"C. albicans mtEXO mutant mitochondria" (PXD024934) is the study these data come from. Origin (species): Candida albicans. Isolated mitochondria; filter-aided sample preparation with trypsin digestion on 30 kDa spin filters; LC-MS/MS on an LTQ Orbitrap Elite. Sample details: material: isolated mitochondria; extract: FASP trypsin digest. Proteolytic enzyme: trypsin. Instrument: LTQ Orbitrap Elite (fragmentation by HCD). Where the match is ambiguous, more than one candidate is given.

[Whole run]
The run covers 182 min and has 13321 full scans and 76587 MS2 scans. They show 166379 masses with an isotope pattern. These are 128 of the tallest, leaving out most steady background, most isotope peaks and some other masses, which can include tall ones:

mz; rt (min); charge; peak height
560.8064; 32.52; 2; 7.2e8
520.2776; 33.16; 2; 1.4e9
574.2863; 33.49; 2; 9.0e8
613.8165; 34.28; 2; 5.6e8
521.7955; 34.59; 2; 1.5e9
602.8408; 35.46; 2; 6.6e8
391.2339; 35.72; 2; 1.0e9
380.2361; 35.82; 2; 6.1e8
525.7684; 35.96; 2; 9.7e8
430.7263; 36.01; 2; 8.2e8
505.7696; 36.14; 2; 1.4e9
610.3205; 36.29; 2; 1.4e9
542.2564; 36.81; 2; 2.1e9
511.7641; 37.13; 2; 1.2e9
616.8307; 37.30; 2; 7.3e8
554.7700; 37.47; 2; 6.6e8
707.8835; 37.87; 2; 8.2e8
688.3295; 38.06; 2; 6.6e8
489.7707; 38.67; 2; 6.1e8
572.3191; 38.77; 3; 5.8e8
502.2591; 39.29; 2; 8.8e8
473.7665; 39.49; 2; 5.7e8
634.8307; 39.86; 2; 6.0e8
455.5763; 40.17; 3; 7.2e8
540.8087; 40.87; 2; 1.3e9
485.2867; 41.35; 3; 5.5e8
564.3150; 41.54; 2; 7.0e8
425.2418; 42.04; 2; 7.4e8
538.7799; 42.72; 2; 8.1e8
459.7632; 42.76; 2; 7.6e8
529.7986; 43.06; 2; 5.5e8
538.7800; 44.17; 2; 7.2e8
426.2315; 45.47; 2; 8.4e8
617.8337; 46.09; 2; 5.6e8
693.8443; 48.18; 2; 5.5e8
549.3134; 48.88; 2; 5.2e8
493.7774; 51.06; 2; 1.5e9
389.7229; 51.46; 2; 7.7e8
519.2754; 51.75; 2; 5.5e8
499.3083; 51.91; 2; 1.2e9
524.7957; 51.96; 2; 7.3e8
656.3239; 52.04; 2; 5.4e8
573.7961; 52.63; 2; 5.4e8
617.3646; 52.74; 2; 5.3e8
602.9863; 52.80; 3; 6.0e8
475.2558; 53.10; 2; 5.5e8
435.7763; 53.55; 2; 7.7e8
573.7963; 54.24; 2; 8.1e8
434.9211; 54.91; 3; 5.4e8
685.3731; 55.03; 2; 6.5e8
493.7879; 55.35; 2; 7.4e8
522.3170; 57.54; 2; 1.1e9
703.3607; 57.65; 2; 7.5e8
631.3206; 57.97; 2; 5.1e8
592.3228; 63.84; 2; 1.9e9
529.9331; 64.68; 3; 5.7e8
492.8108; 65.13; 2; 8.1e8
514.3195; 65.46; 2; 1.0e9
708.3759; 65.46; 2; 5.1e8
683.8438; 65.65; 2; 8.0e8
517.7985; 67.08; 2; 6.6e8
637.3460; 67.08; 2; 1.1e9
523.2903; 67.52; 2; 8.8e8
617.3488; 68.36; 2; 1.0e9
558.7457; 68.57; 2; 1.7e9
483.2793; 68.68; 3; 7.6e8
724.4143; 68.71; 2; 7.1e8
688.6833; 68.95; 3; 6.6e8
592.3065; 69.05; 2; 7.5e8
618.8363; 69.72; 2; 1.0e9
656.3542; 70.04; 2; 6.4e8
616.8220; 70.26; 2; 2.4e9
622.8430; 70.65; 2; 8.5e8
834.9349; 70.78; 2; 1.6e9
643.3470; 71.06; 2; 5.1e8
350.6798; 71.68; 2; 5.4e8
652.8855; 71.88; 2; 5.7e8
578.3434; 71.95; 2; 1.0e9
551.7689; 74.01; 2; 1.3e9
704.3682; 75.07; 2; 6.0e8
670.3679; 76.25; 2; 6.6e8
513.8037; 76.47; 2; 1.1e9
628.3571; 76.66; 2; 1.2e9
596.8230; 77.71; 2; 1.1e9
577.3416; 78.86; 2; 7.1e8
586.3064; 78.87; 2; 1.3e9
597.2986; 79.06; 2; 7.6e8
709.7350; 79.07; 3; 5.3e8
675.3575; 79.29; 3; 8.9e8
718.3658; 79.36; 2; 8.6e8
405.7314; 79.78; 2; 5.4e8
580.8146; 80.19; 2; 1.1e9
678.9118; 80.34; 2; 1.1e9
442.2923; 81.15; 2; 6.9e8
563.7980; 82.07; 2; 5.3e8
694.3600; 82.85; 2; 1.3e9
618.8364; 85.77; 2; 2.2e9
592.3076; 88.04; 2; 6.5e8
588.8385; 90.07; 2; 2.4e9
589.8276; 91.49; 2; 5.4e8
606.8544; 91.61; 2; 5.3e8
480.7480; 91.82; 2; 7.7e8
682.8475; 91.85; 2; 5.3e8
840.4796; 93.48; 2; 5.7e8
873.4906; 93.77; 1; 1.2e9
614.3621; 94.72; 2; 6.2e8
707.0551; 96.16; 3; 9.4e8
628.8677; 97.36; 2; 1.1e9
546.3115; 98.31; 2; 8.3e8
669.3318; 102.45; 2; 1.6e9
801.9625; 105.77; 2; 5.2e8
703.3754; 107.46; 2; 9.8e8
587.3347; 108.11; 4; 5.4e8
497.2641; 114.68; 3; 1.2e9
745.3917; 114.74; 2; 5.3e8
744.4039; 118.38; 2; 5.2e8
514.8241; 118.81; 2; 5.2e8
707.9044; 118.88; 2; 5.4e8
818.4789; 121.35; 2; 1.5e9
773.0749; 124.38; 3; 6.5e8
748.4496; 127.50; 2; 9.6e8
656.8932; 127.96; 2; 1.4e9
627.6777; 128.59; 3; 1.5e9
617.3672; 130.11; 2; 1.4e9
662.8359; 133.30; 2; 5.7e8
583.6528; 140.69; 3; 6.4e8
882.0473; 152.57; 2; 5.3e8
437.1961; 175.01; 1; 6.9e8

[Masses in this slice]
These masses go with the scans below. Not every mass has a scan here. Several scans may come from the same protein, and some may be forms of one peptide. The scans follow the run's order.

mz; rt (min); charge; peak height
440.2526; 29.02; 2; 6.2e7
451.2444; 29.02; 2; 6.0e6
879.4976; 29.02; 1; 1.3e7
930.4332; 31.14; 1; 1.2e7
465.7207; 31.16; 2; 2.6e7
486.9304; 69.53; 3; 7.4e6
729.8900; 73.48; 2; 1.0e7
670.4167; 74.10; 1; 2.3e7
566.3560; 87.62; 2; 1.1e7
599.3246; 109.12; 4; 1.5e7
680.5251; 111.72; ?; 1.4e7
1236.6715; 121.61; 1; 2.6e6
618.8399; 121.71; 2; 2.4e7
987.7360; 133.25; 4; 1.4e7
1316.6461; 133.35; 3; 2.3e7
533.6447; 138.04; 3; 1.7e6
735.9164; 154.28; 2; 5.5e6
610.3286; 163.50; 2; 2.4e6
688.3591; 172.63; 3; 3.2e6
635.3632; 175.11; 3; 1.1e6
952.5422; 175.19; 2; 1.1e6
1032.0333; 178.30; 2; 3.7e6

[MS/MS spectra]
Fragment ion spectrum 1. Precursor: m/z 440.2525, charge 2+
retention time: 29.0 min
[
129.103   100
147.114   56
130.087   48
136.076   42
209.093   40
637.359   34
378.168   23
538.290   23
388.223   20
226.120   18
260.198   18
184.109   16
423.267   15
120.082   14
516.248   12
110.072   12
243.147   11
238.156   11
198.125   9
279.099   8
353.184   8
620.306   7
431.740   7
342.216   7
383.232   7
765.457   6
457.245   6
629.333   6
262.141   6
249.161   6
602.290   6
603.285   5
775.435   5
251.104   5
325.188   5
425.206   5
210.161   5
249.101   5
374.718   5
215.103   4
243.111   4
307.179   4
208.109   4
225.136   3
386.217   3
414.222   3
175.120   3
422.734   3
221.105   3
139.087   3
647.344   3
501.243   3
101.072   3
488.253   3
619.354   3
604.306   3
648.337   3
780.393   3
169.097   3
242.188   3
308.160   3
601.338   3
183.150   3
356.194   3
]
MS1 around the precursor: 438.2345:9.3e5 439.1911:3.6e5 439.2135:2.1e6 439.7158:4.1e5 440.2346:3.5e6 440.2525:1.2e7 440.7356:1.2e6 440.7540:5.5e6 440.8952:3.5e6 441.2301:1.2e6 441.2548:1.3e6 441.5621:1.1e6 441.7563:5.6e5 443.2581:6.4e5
Fragment annotation:
147.11  y1
260.20  y2
423.27  y3
538.29  y4
637.36  y5
765.46  y6
383.23  y6 2+
243.15  b2
342.22  b3
457.25  b4
620.31  b5
129.10  y1-H2O
130.09  y1-NH3
242.19  y2-H2O
619.35  y5-H2O
374.72  y6-NH3 2+
225.14  b2-H2O
226.12  b2-NH3
325.19  b3-NH3
603.29  b5-NH3
431.74  prec-NH3 2+
215.10  internal VD
251.10  internal DY-CO
279.10  internal DY
378.17  internal VDY
136.08  immonium Y
Candidate: NKVDYLK
Confidence in the match: high, 99%
Also possible: none in contention
From: Dihydrolipoyl dehydrogenase (LPD1, Q59RQ6)

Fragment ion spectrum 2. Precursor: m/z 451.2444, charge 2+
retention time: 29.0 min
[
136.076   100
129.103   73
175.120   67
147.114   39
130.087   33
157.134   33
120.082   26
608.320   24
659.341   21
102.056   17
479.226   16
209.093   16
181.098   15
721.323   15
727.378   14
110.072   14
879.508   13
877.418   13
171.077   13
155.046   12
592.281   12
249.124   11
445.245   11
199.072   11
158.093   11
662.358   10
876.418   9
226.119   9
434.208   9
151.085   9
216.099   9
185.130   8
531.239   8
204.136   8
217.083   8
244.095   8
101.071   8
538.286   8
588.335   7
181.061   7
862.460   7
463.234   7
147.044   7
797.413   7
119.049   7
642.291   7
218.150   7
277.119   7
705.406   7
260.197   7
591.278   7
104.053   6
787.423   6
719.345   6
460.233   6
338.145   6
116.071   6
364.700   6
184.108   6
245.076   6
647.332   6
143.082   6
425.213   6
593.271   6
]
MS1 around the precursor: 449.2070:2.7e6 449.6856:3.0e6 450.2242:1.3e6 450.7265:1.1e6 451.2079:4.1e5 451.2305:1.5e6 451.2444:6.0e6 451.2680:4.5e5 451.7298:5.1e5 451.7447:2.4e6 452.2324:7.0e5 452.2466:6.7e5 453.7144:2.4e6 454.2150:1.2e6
Against scan 1, this peptide measures about 21.98 Da heavier. Shared peaks include scan 1's y1 and y2. Moved by the same mass: that scan's b4 to 479.23, b5 to 642.29, y5 to 659.34.
Fragment annotation:
147.11  y1
260.20  y2
659.34  y5
479.23  b4
642.29  b5
129.10  y1-H2O
130.09  y1-NH3
226.12  b2-NH3
136.08  immonium Y
Candidate: NKVDYLK, carrying a sodium ion in place of a proton (+21.982 Da) at an undetermined site
Confidence in the match: fairly high, 90%
Also possible: none in contention
From: Dihydrolipoyl dehydrogenase (LPD1, Q59RQ6)

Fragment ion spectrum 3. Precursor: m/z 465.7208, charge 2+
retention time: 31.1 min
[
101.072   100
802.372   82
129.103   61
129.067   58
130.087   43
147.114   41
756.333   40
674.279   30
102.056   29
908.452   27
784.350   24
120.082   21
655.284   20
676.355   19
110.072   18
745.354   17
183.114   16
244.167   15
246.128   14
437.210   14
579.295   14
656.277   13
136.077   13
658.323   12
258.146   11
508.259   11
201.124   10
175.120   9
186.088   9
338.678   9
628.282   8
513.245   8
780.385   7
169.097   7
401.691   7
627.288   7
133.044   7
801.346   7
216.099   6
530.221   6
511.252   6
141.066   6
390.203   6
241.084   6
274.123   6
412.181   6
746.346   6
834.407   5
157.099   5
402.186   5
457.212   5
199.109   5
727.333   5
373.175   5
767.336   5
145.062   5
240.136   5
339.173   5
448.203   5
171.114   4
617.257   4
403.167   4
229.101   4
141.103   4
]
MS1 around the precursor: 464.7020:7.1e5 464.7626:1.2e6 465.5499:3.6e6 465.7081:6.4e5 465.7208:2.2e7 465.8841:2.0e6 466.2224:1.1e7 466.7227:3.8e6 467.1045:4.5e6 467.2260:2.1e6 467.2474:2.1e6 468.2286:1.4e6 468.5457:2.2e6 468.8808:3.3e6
Fragment annotation:
147.11  y1
412.18  y3
511.25  y4
658.32  y5
745.35  y6
802.37  y7
401.69  y7 2+
437.21  y8 2+
129.07  b2
186.09  b3
129.10  y1-H2O
130.09  y1-NH3
101.07  a2
457.21  prec-NH3 2+
145.06  internal GS
216.10  internal AGS
120.08  immonium F
Candidate: GAGSFVNEK plus a sodium ion in place of a proton (+21.982 Da), site not determined
Confidence in the match: fairly high, 90%
Also possible: none in contention
From: Dihydrolipoyl dehydrogenase (LPD1, Q59RQ6)

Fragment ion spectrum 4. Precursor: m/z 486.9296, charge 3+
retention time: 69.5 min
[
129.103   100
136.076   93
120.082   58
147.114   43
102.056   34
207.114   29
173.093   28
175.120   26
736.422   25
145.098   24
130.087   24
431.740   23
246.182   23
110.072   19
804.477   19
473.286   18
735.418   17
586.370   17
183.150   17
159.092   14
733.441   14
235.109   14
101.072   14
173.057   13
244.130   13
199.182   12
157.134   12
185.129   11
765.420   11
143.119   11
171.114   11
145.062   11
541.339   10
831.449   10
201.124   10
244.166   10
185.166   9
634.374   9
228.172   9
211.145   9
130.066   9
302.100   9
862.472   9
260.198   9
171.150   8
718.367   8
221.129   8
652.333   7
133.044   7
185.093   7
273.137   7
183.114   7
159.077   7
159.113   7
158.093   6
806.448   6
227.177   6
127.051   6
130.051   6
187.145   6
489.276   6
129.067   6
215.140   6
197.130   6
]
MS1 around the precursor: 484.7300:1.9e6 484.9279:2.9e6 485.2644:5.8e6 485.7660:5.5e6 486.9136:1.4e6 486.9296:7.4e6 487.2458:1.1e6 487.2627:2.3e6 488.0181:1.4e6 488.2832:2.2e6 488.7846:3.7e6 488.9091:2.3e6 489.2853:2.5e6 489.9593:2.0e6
Fragment annotation:
147.11  y1
246.18  y2
718.37  y6
831.45  y7
173.06  b2
302.10  b3
129.10  y1-H2O
130.09  y1-NH3
228.17  y2-H2O
145.06  a2
102.06  immonium E
Candidate: DGEVVKIEVEDVK
Confidence in the match: fairly high, 90%
Also possible: none in contention
From: Dihydrolipoyl dehydrogenase (LPD1, Q59RQ6)

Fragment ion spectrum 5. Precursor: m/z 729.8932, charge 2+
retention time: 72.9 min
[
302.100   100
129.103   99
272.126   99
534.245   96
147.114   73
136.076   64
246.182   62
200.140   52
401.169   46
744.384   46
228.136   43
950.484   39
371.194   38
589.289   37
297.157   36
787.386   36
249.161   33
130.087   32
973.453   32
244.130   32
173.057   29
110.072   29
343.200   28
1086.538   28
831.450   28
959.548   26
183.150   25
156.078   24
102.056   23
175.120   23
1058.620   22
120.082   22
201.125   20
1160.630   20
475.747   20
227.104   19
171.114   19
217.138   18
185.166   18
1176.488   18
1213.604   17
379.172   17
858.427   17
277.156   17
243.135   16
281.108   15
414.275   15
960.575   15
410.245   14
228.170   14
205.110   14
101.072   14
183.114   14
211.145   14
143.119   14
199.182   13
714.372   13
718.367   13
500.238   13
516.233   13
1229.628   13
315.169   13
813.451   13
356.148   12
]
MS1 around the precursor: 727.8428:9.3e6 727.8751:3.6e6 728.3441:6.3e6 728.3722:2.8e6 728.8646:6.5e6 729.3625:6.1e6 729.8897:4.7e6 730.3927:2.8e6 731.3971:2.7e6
The same neutral mass as scan 4, in a different charge state, but 3 min later. Recurring here: that scan's b2, b3, y1, y2, y6 and y7.
Fragment annotation:
147.11  y1
246.18  y2
718.37  y6
831.45  y7
959.55  y8
1058.62  y9
173.06  b2
302.10  b3
401.17  b4
500.24  b5
1213.60  b11
129.10  y1-H2O
130.09  y1-NH3
228.17  y2-H2O
343.20  y3-H2O
102.06  immonium E
Candidate: DGEVVKIEVEDVK
Confidence in the match: high, 99%
Also possible: none in contention
From: Dihydrolipoyl dehydrogenase (LPD1, Q59RQ6)
Likely co-fragmented peptide: NLSLIEPTPEESK (2+, m/z 728.88): b2 228.14, b3 315.17, y5 589.29, y7 787.39, y11 1229.63

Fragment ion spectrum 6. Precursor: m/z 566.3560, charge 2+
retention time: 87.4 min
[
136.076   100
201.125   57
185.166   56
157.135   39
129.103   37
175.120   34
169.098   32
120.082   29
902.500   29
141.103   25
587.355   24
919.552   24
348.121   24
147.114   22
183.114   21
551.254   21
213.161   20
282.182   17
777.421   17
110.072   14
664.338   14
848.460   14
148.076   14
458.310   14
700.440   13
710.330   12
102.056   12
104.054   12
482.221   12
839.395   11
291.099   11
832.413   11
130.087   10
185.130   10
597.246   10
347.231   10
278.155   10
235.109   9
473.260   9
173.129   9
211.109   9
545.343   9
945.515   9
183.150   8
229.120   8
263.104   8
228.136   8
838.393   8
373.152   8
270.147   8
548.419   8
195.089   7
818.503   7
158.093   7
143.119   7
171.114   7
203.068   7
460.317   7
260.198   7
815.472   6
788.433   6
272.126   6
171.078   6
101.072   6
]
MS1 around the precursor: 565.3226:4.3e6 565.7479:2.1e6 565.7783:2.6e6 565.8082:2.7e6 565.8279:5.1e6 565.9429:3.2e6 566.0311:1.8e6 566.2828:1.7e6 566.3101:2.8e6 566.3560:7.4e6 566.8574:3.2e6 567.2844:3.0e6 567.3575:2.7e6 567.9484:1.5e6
Fragment annotation:
147.11  y1
260.20  y2
347.23  y3
460.32  y4
818.50  y8
919.55  y9
213.16  b2
129.10  y1-H2O
130.09  y1-NH3
185.17  a2
Candidate: IVTSTGILSLK
Confidence in the match: high, 99%
Also possible: none in contention
From: Dihydrolipoyl dehydrogenase (LPD1, Q59RQ6)
Likely co-fragmented peptide: AIPALISGEMK (2+, m/z 565.32): b2 185.13, y2 278.16, b3 282.18, y5 551.25, y6 664.34, y7 777.42, y8 848.46, y9 945.52

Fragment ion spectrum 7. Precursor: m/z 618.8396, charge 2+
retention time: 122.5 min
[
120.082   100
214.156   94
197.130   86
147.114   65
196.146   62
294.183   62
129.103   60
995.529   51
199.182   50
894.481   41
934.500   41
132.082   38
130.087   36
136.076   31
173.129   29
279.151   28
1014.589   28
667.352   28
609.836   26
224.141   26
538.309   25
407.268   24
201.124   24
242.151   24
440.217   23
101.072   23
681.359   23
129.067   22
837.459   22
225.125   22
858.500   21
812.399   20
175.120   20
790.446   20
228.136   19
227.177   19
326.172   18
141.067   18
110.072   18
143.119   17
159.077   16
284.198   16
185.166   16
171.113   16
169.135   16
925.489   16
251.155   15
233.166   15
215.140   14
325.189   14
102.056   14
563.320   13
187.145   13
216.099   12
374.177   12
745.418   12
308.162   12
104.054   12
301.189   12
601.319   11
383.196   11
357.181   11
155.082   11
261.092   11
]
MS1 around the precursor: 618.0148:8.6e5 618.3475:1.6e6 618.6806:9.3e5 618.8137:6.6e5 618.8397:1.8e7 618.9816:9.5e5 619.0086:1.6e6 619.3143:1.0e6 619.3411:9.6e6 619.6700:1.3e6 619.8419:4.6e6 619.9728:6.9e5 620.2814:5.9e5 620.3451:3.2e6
Fragment annotation:
147.11  y1
294.18  y2
407.27  y3
538.31  y4
667.35  y5
837.46  y7
894.48  y8
995.53  y9
242.15  b2
129.10  y1-H2O
130.09  y1-NH3
224.14  b2-H2O
225.13  b2-NH3
325.19  b3-H2O
326.17  b3-NH3
383.20  b4-NH3
440.22  b5-NH3
681.36  b7-H2O
812.40  b8-H2O
925.49  b9-H2O
101.07  a1
214.16  a2
609.84  prec-H2O 2+
141.07  internal TG-H2O
143.12  internal GI-CO
159.08  internal TG
171.11  internal GI
187.15  internal LT-CO
197.13  internal LT-H2O
215.14  internal LT
216.10  internal TGG
228.14  internal GGI
261.09  internal EM
357.18  internal GGIE
374.18  internal IEM
102.06  immonium E
104.05  immonium M
120.08  immonium F
Candidate: QLTGGIEMLFK
Confidence in the match: high, 99%
Also possible: none in contention
From: Dihydrolipoyl dehydrogenase (LPD1, Q59RQ6)

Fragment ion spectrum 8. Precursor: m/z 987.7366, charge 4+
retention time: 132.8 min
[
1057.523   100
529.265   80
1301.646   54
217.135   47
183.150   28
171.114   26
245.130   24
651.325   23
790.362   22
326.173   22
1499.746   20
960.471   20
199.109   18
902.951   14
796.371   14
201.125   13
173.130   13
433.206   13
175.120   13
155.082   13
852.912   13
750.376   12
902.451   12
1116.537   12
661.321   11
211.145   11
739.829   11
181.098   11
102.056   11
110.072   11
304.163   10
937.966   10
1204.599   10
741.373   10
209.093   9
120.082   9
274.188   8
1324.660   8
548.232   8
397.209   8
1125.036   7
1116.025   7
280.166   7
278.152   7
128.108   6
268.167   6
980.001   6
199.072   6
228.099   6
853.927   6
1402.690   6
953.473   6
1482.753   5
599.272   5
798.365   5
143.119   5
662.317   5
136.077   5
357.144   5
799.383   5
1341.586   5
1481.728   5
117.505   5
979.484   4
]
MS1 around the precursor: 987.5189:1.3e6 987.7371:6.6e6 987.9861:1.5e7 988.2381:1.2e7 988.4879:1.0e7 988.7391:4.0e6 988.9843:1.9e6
Fragment annotation:
175.12  y1
304.16  y2
433.21  y3
548.23  y4
661.32  y5
790.36  y6
960.47  y8
1057.52  y9
529.27  y9 2+
1204.60  y10
1301.65  y11
651.33  y11 2+
1402.69  y12
1499.75  y13
750.38  y13 2+
201.13  b2
799.38  b8
1481.73  y13-H2O
741.37  y13-H2O 2+
280.17  b3-H2O
173.13  a2
143.12  internal VA-CO
155.08  internal PG
171.11  internal VA
181.10  internal TP-H2O
183.15  internal PI-CO
199.11  internal TP
211.15  internal PI
217.14  internal PF-CO
245.13  internal PF
268.17  internal PGI
326.17  internal PID
397.21  internal PGIE
599.27  internal PIDGSE
102.06  immonium E
110.07  immonium H
120.08  immonium F
Candidate: VTPIDGSEAQEVEADHIIVATGSEPTPFPGIEIDEER
Confidence in the match: fairly high, 90%
Also possible: none in contention
From: Dihydrolipoyl dehydrogenase (LPD1, Q59RQ6)

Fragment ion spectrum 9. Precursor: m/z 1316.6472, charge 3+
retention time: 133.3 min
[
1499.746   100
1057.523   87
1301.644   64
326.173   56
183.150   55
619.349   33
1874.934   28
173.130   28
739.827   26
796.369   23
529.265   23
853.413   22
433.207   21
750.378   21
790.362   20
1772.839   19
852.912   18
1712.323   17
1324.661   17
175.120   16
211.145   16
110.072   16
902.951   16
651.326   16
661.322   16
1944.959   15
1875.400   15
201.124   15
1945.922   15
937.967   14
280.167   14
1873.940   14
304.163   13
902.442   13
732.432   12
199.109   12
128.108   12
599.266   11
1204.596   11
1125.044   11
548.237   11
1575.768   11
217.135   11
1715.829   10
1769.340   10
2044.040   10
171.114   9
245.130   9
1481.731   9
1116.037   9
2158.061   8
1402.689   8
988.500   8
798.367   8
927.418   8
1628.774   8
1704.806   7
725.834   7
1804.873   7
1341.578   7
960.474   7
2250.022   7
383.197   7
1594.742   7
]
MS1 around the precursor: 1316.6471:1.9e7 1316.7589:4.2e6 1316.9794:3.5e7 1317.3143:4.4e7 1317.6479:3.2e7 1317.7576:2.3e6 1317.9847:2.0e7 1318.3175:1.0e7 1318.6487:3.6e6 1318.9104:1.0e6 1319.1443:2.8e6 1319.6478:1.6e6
The same neutral mass as scan 8, at another charge and at about the same time. Shared peaks include that scan's y9, y9 2+, y10, y11, y11 2+, y12, y13 and y13 2+.
Fragment annotation:
175.12  y1
304.16  y2
433.21  y3
548.24  y4
661.32  y5
790.36  y6
960.47  y8
1057.52  y9
529.27  y9 2+
1204.60  y10
1301.64  y11
651.33  y11 2+
1402.69  y12
1499.75  y13
750.38  y13 2+
1715.83  y15
1772.84  y16
1769.34  y33 2+
201.12  b2
1481.73  y13-H2O
280.17  b3-H2O
2158.06  b21-H2O
173.13  a2
171.11  internal VA
183.15  internal PI-CO
199.11  internal TP
211.15  internal PI
217.14  internal PF-CO
245.13  internal PF
326.17  internal PID
383.20  internal PIDG
599.27  internal PIDGSE
110.07  immonium H
Candidate: VTPIDGSEAQEVEADHIIVATGSEPTPFPGIEIDEER
Confidence in the match: fairly high, 90%
Also possible: none in contention
From: Dihydrolipoyl dehydrogenase (LPD1, Q59RQ6)

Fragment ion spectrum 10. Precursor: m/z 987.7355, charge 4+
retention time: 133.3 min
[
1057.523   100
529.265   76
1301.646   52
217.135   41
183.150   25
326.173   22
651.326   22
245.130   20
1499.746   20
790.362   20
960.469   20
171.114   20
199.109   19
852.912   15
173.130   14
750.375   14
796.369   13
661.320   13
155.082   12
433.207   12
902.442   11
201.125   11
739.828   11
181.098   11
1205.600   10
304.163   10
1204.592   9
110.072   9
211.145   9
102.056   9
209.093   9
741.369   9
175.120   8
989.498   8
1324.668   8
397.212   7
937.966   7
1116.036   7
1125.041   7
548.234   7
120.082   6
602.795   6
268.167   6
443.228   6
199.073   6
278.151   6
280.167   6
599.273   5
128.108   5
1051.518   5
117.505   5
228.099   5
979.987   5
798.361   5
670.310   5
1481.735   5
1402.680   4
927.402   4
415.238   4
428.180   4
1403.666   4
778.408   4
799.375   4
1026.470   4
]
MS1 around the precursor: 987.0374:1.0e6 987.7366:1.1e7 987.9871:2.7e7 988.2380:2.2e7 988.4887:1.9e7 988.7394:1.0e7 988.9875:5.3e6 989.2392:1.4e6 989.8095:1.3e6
Same precursor as scan 8. Recurring here: scan 8's y8, y9, y9 2+, y10, y11, y11 2+, y13 and y13 2+.
Fragment annotation:
175.12  y1
304.16  y2
433.21  y3
548.23  y4
661.32  y5
790.36  y6
960.47  y8
1057.52  y9
529.27  y9 2+
1204.59  y10
602.80  y10 2+
1301.65  y11
651.33  y11 2+
1499.75  y13
750.38  y13 2+
201.13  b2
1481.74  y13-H2O
741.37  y13-H2O 2+
280.17  b3-H2O
173.13  a2
155.08  internal PG
171.11  internal VA
181.10  internal TP-H2O
183.15  internal PI-CO
199.11  internal TP
211.15  internal PI
217.14  internal PF-CO
245.13  internal PF
268.17  internal PGI
326.17  internal PID
397.21  internal PGIE
415.24  internal FPGI
443.23  internal PTPF
599.27  internal PIDGSE
102.06  immonium E
110.07  immonium H
120.08  immonium F
1205.60  y10 isotope
Candidate: VTPIDGSEAQEVEADHIIVATGSEPTPFPGIEIDEER
Confidence in the match: fairly high, 90%
Also possible: none in contention
From: Dihydrolipoyl dehydrogenase (LPD1, Q59RQ6)

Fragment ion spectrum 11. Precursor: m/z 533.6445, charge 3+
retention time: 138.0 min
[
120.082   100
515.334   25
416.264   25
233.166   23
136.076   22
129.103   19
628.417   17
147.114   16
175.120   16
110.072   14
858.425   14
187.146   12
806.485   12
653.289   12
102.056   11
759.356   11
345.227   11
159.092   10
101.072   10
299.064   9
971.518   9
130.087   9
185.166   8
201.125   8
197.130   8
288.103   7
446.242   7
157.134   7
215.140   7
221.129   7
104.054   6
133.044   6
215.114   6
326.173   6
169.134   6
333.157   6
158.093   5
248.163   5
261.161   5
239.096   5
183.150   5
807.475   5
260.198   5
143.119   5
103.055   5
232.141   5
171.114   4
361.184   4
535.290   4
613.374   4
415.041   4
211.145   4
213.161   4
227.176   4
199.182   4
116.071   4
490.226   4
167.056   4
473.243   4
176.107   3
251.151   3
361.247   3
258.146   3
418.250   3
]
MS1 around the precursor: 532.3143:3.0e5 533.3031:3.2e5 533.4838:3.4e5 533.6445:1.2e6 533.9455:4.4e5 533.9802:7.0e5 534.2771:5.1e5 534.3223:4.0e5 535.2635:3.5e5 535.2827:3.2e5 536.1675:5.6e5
Fragment annotation:
175.12  y1
232.14  y2
345.23  y3
416.26  y4
515.33  y5
628.42  y6
759.36  b7
858.43  b8
971.52  b9
158.09  y1-NH3
215.11  y2-NH3
102.06  immonium E
Candidate: KSDLEADVLLVAIGR
Confidence in the match: high, 99%
Also possible: none in contention
From: Dihydrolipoyl dehydrogenase (LPD1, Q59RQ6)

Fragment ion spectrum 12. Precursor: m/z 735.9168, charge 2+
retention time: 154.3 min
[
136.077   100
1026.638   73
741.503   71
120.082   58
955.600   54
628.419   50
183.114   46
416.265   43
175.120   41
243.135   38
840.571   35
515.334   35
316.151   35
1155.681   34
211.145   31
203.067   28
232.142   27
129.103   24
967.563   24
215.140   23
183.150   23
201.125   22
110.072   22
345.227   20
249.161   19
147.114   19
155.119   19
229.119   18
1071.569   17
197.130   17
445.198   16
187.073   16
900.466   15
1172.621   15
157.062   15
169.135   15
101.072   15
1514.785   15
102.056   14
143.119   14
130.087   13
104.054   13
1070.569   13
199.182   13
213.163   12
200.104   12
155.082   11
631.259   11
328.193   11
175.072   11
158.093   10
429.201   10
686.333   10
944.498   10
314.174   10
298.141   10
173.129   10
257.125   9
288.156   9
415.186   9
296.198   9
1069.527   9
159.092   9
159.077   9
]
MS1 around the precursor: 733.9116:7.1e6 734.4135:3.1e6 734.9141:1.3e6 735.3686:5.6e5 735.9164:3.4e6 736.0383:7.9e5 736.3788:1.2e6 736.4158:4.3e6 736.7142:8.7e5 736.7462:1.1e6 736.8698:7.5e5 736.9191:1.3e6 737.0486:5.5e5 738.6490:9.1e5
Compared with scan 11, this peptide measures about 128.09 Da lighter. Recurring here: that scan's y1, y2, y3, y4, y5 and y6. Shifted by that mass: that scan's b7 to 631.26 (b6 here).
Fragment annotation:
175.12  y1
232.14  y2
345.23  y3
416.27  y4
515.33  y5
628.42  y6
741.50  y7
840.57  y8
955.60  y9
1026.64  y10
1155.68  y11
203.07  b2
316.15  b3
445.20  b4
631.26  b6
158.09  y1-NH3
298.14  b3-H2O
175.07  a2
288.16  a3
159.08  internal AD-CO
187.07  internal AD
201.13  internal DL-CO
213.16  internal VL
215.14  internal LE-CO
229.12  internal DL
243.14  internal LE
314.17  internal LEA
415.19  internal EADV
429.20  internal DLEA
102.06  immonium E
Candidate: SDLEADVLLVAIGR
Confidence in the match: high, 99%
Also possible: none in contention
From: Dihydrolipoyl dehydrogenase (LPD1, Q59RQ6)

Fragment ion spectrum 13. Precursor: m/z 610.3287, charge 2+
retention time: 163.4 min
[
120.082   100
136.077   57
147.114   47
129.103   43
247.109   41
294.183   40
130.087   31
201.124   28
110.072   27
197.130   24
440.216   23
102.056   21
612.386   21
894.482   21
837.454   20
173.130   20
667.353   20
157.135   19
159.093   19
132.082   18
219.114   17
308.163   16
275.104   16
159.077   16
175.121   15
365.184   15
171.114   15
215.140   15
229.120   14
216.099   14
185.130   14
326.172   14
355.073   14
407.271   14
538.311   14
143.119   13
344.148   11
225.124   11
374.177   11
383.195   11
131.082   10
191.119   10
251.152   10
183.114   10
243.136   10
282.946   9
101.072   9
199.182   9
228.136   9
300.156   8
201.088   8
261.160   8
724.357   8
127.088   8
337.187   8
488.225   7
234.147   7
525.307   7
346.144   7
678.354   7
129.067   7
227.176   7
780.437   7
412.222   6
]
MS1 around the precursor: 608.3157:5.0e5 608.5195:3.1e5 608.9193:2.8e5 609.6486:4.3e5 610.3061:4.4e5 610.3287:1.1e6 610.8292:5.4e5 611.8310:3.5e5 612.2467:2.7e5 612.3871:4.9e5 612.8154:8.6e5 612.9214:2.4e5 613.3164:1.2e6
Against scan 7, the neutral mass is about 17.02 Da lighter. Recurring here: scan 7's y1, y2, y3, y4, y5, y7 and y8. Moved by the same mass: that scan's b2 to 225.12.
Fragment annotation:
147.11  y1
294.18  y2
407.27  y3
538.31  y4
667.35  y5
780.44  y6
837.45  y7
894.48  y8
225.12  b2
326.17  b3
383.20  b4
440.22  b5
129.10  y1-H2O
130.09  y1-NH3
308.16  b3-H2O
365.18  b4-H2O
197.13  a2
412.22  a5
216.10  internal TGG
228.14  internal GGI
300.16  internal GIE
374.18  internal IEM
101.07  immonium Q
102.06  immonium E
120.08  immonium F
Candidate: (pyro)-QLTGGIEMLFK
Confidence in the match: high, 99%
Also possible: none in contention
From: Dihydrolipoyl dehydrogenase (LPD1, Q59RQ6)

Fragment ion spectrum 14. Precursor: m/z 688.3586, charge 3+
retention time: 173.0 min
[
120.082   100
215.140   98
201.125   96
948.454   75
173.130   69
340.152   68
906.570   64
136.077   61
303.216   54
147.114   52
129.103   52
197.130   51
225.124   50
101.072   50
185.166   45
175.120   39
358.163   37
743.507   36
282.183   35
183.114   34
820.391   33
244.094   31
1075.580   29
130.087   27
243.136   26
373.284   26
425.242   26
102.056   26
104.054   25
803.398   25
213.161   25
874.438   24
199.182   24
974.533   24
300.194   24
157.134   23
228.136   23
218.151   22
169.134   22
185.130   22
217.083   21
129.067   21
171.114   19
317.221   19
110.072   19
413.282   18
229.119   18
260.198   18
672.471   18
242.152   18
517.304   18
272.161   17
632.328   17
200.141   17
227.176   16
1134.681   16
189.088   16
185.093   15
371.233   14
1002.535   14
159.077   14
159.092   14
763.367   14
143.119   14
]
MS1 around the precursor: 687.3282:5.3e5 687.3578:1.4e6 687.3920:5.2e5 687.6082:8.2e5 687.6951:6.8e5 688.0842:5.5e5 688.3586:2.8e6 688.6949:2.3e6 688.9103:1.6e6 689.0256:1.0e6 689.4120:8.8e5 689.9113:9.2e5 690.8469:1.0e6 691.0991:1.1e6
Fragment annotation:
147.11  y1
218.15  y2
317.22  y3
517.30  y5
632.33  y6
763.37  y7
820.39  y8
948.45  y10
201.13  b2
300.19  b3
413.28  b4
1002.54  b9
129.10  y1-H2O
130.09  y1-NH3
200.14  y2-H2O
183.11  b2-H2O
282.18  b3-H2O
173.13  a2
974.53  a9
242.15  internal AIG
101.07  immonium Q
102.06  immonium E
104.05  immonium M
120.08  immonium F
Candidate: VTVIEFQNAIGAGMDAEVAK
Confidence in the match: high, 99%
Also possible: none in contention
From: Dihydrolipoyl dehydrogenase (LPD1, Q59RQ6)
Likely co-fragmented peptide: ELDIYASLVLIK (2+, m/z 688.91): b2 243.14, y2 260.20, b3 358.16, y3 373.28, y6 672.47, y7 743.51, y8 906.57, y10 1134.68

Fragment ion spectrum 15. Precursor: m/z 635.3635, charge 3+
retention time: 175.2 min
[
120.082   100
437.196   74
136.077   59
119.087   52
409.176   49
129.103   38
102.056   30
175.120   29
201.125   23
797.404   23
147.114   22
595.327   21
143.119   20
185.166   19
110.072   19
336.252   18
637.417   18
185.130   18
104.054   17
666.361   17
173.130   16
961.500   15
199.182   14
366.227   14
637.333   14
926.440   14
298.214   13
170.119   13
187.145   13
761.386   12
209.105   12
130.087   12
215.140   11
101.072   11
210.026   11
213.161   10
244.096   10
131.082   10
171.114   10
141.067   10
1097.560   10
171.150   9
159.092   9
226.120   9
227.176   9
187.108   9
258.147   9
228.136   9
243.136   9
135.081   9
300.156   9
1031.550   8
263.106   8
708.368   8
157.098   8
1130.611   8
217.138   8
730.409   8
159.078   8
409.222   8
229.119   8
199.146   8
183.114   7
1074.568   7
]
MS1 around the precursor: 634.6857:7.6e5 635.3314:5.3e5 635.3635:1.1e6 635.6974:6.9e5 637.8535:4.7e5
Fragment annotation:
175.12  y1
409.22  y3
595.33  y5
666.36  y6
797.40  y7
926.44  y8
185.13  b2
298.21  b3
102.06  immonium E
104.05  immonium M
136.08  immonium Y
Candidate: LAIIGGGIIGLEMASVYAR
Confidence in the match: fairly high, 90%
Also possible: none in contention
From: Dihydrolipoyl dehydrogenase (LPD1, Q59RQ6)

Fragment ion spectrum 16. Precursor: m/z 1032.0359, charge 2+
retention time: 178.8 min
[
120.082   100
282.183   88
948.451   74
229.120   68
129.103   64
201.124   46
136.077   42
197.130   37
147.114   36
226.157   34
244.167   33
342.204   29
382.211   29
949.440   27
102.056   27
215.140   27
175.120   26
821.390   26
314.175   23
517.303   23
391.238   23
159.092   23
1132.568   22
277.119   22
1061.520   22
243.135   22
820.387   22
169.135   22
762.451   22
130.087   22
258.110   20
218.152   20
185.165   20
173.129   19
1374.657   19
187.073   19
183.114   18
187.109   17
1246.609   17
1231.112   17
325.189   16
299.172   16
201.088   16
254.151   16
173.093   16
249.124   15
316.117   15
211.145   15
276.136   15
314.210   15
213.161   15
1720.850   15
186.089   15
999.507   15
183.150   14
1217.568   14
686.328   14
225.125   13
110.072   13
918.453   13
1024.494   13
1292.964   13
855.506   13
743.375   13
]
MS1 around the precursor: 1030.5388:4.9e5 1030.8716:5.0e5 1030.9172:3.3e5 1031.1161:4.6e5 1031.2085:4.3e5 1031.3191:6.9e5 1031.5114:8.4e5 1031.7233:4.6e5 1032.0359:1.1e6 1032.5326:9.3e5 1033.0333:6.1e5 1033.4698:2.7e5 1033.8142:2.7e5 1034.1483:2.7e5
Same neutral mass as scan 14, at another charge, but 6 min later. The peaks in common include scan 14's b2, y1, y2, y5, y8 and y10.
Fragment annotation:
147.11  y1
218.15  y2
517.30  y5
820.39  y8
948.45  y10
1061.52  y11
1132.57  y12
1246.61  y13
1374.66  y14
201.12  b2
129.10  y1-H2O
130.09  y1-NH3
183.11  b2-H2O
282.18  b3-H2O
173.13  a2
186.09  internal GAG
299.17  internal NAI
314.21  internal TVI
316.12  internal DAE
342.20  internal VIE
102.06  immonium E
120.08  immonium F
Candidate: VTVIEFQNAIGAGMDAEVAK
Confidence in the match: high, 99%
Also possible: none in contention
From: Dihydrolipoyl dehydrogenase (LPD1, Q59RQ6)

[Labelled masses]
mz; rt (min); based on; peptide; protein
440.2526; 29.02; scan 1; NKVDYLK; LPD1
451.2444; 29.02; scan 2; NKVDYLK, carrying a sodium ion in place of a proton (+21.982 Da) at an undetermined site; LPD1
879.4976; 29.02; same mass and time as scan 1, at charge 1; NKVDYLK; LPD1
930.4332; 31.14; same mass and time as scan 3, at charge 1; GAGSFVNEK and a sodium ion in place of a proton (+21.982 Da), position not fixed by the fragments; LPD1
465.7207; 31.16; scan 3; GAGSFVNEK with a sodium ion in place of a proton (+21.982 Da) (unlocalised); LPD1
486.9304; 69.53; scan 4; DGEVVKIEVEDVK; LPD1
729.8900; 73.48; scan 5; DGEVVKIEVEDVK; LPD1
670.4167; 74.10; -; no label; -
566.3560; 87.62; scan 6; IVTSTGILSLK; LPD1
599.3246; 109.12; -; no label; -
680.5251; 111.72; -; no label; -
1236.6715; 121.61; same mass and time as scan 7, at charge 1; QLTGGIEMLFK; LPD1
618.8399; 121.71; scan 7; QLTGGIEMLFK; LPD1
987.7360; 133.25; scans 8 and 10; VTPIDGSEAQEVEADHIIVATGSEPTPFPGIEIDEER; LPD1
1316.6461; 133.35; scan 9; VTPIDGSEAQEVEADHIIVATGSEPTPFPGIEIDEER; LPD1
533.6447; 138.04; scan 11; KSDLEADVLLVAIGR; LPD1
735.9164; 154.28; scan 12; SDLEADVLLVAIGR; LPD1
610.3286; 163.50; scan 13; (pyro)-QLTGGIEMLFK; LPD1
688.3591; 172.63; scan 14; VTVIEFQNAIGAGMDAEVAK; LPD1
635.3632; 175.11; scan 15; LAIIGGGIIGLEMASVYAR; LPD1
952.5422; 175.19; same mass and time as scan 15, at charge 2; LAIIGGGIIGLEMASVYAR; LPD1
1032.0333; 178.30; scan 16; VTVIEFQNAIGAGMDAEVAK; LPD1

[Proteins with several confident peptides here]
- Scans 1, 2, 3, 4, 5, 6, 7, 8, 9, 10, 11, 12, 13, 14, 15 and 16: 10 peptides of Dihydrolipoyl dehydrogenase (LPD1, Q59RQ6). These scans cover residues 117-127, 129-144, 148-195, 201-219, 224-243, 268-280 and 284-298 of its 491 residues.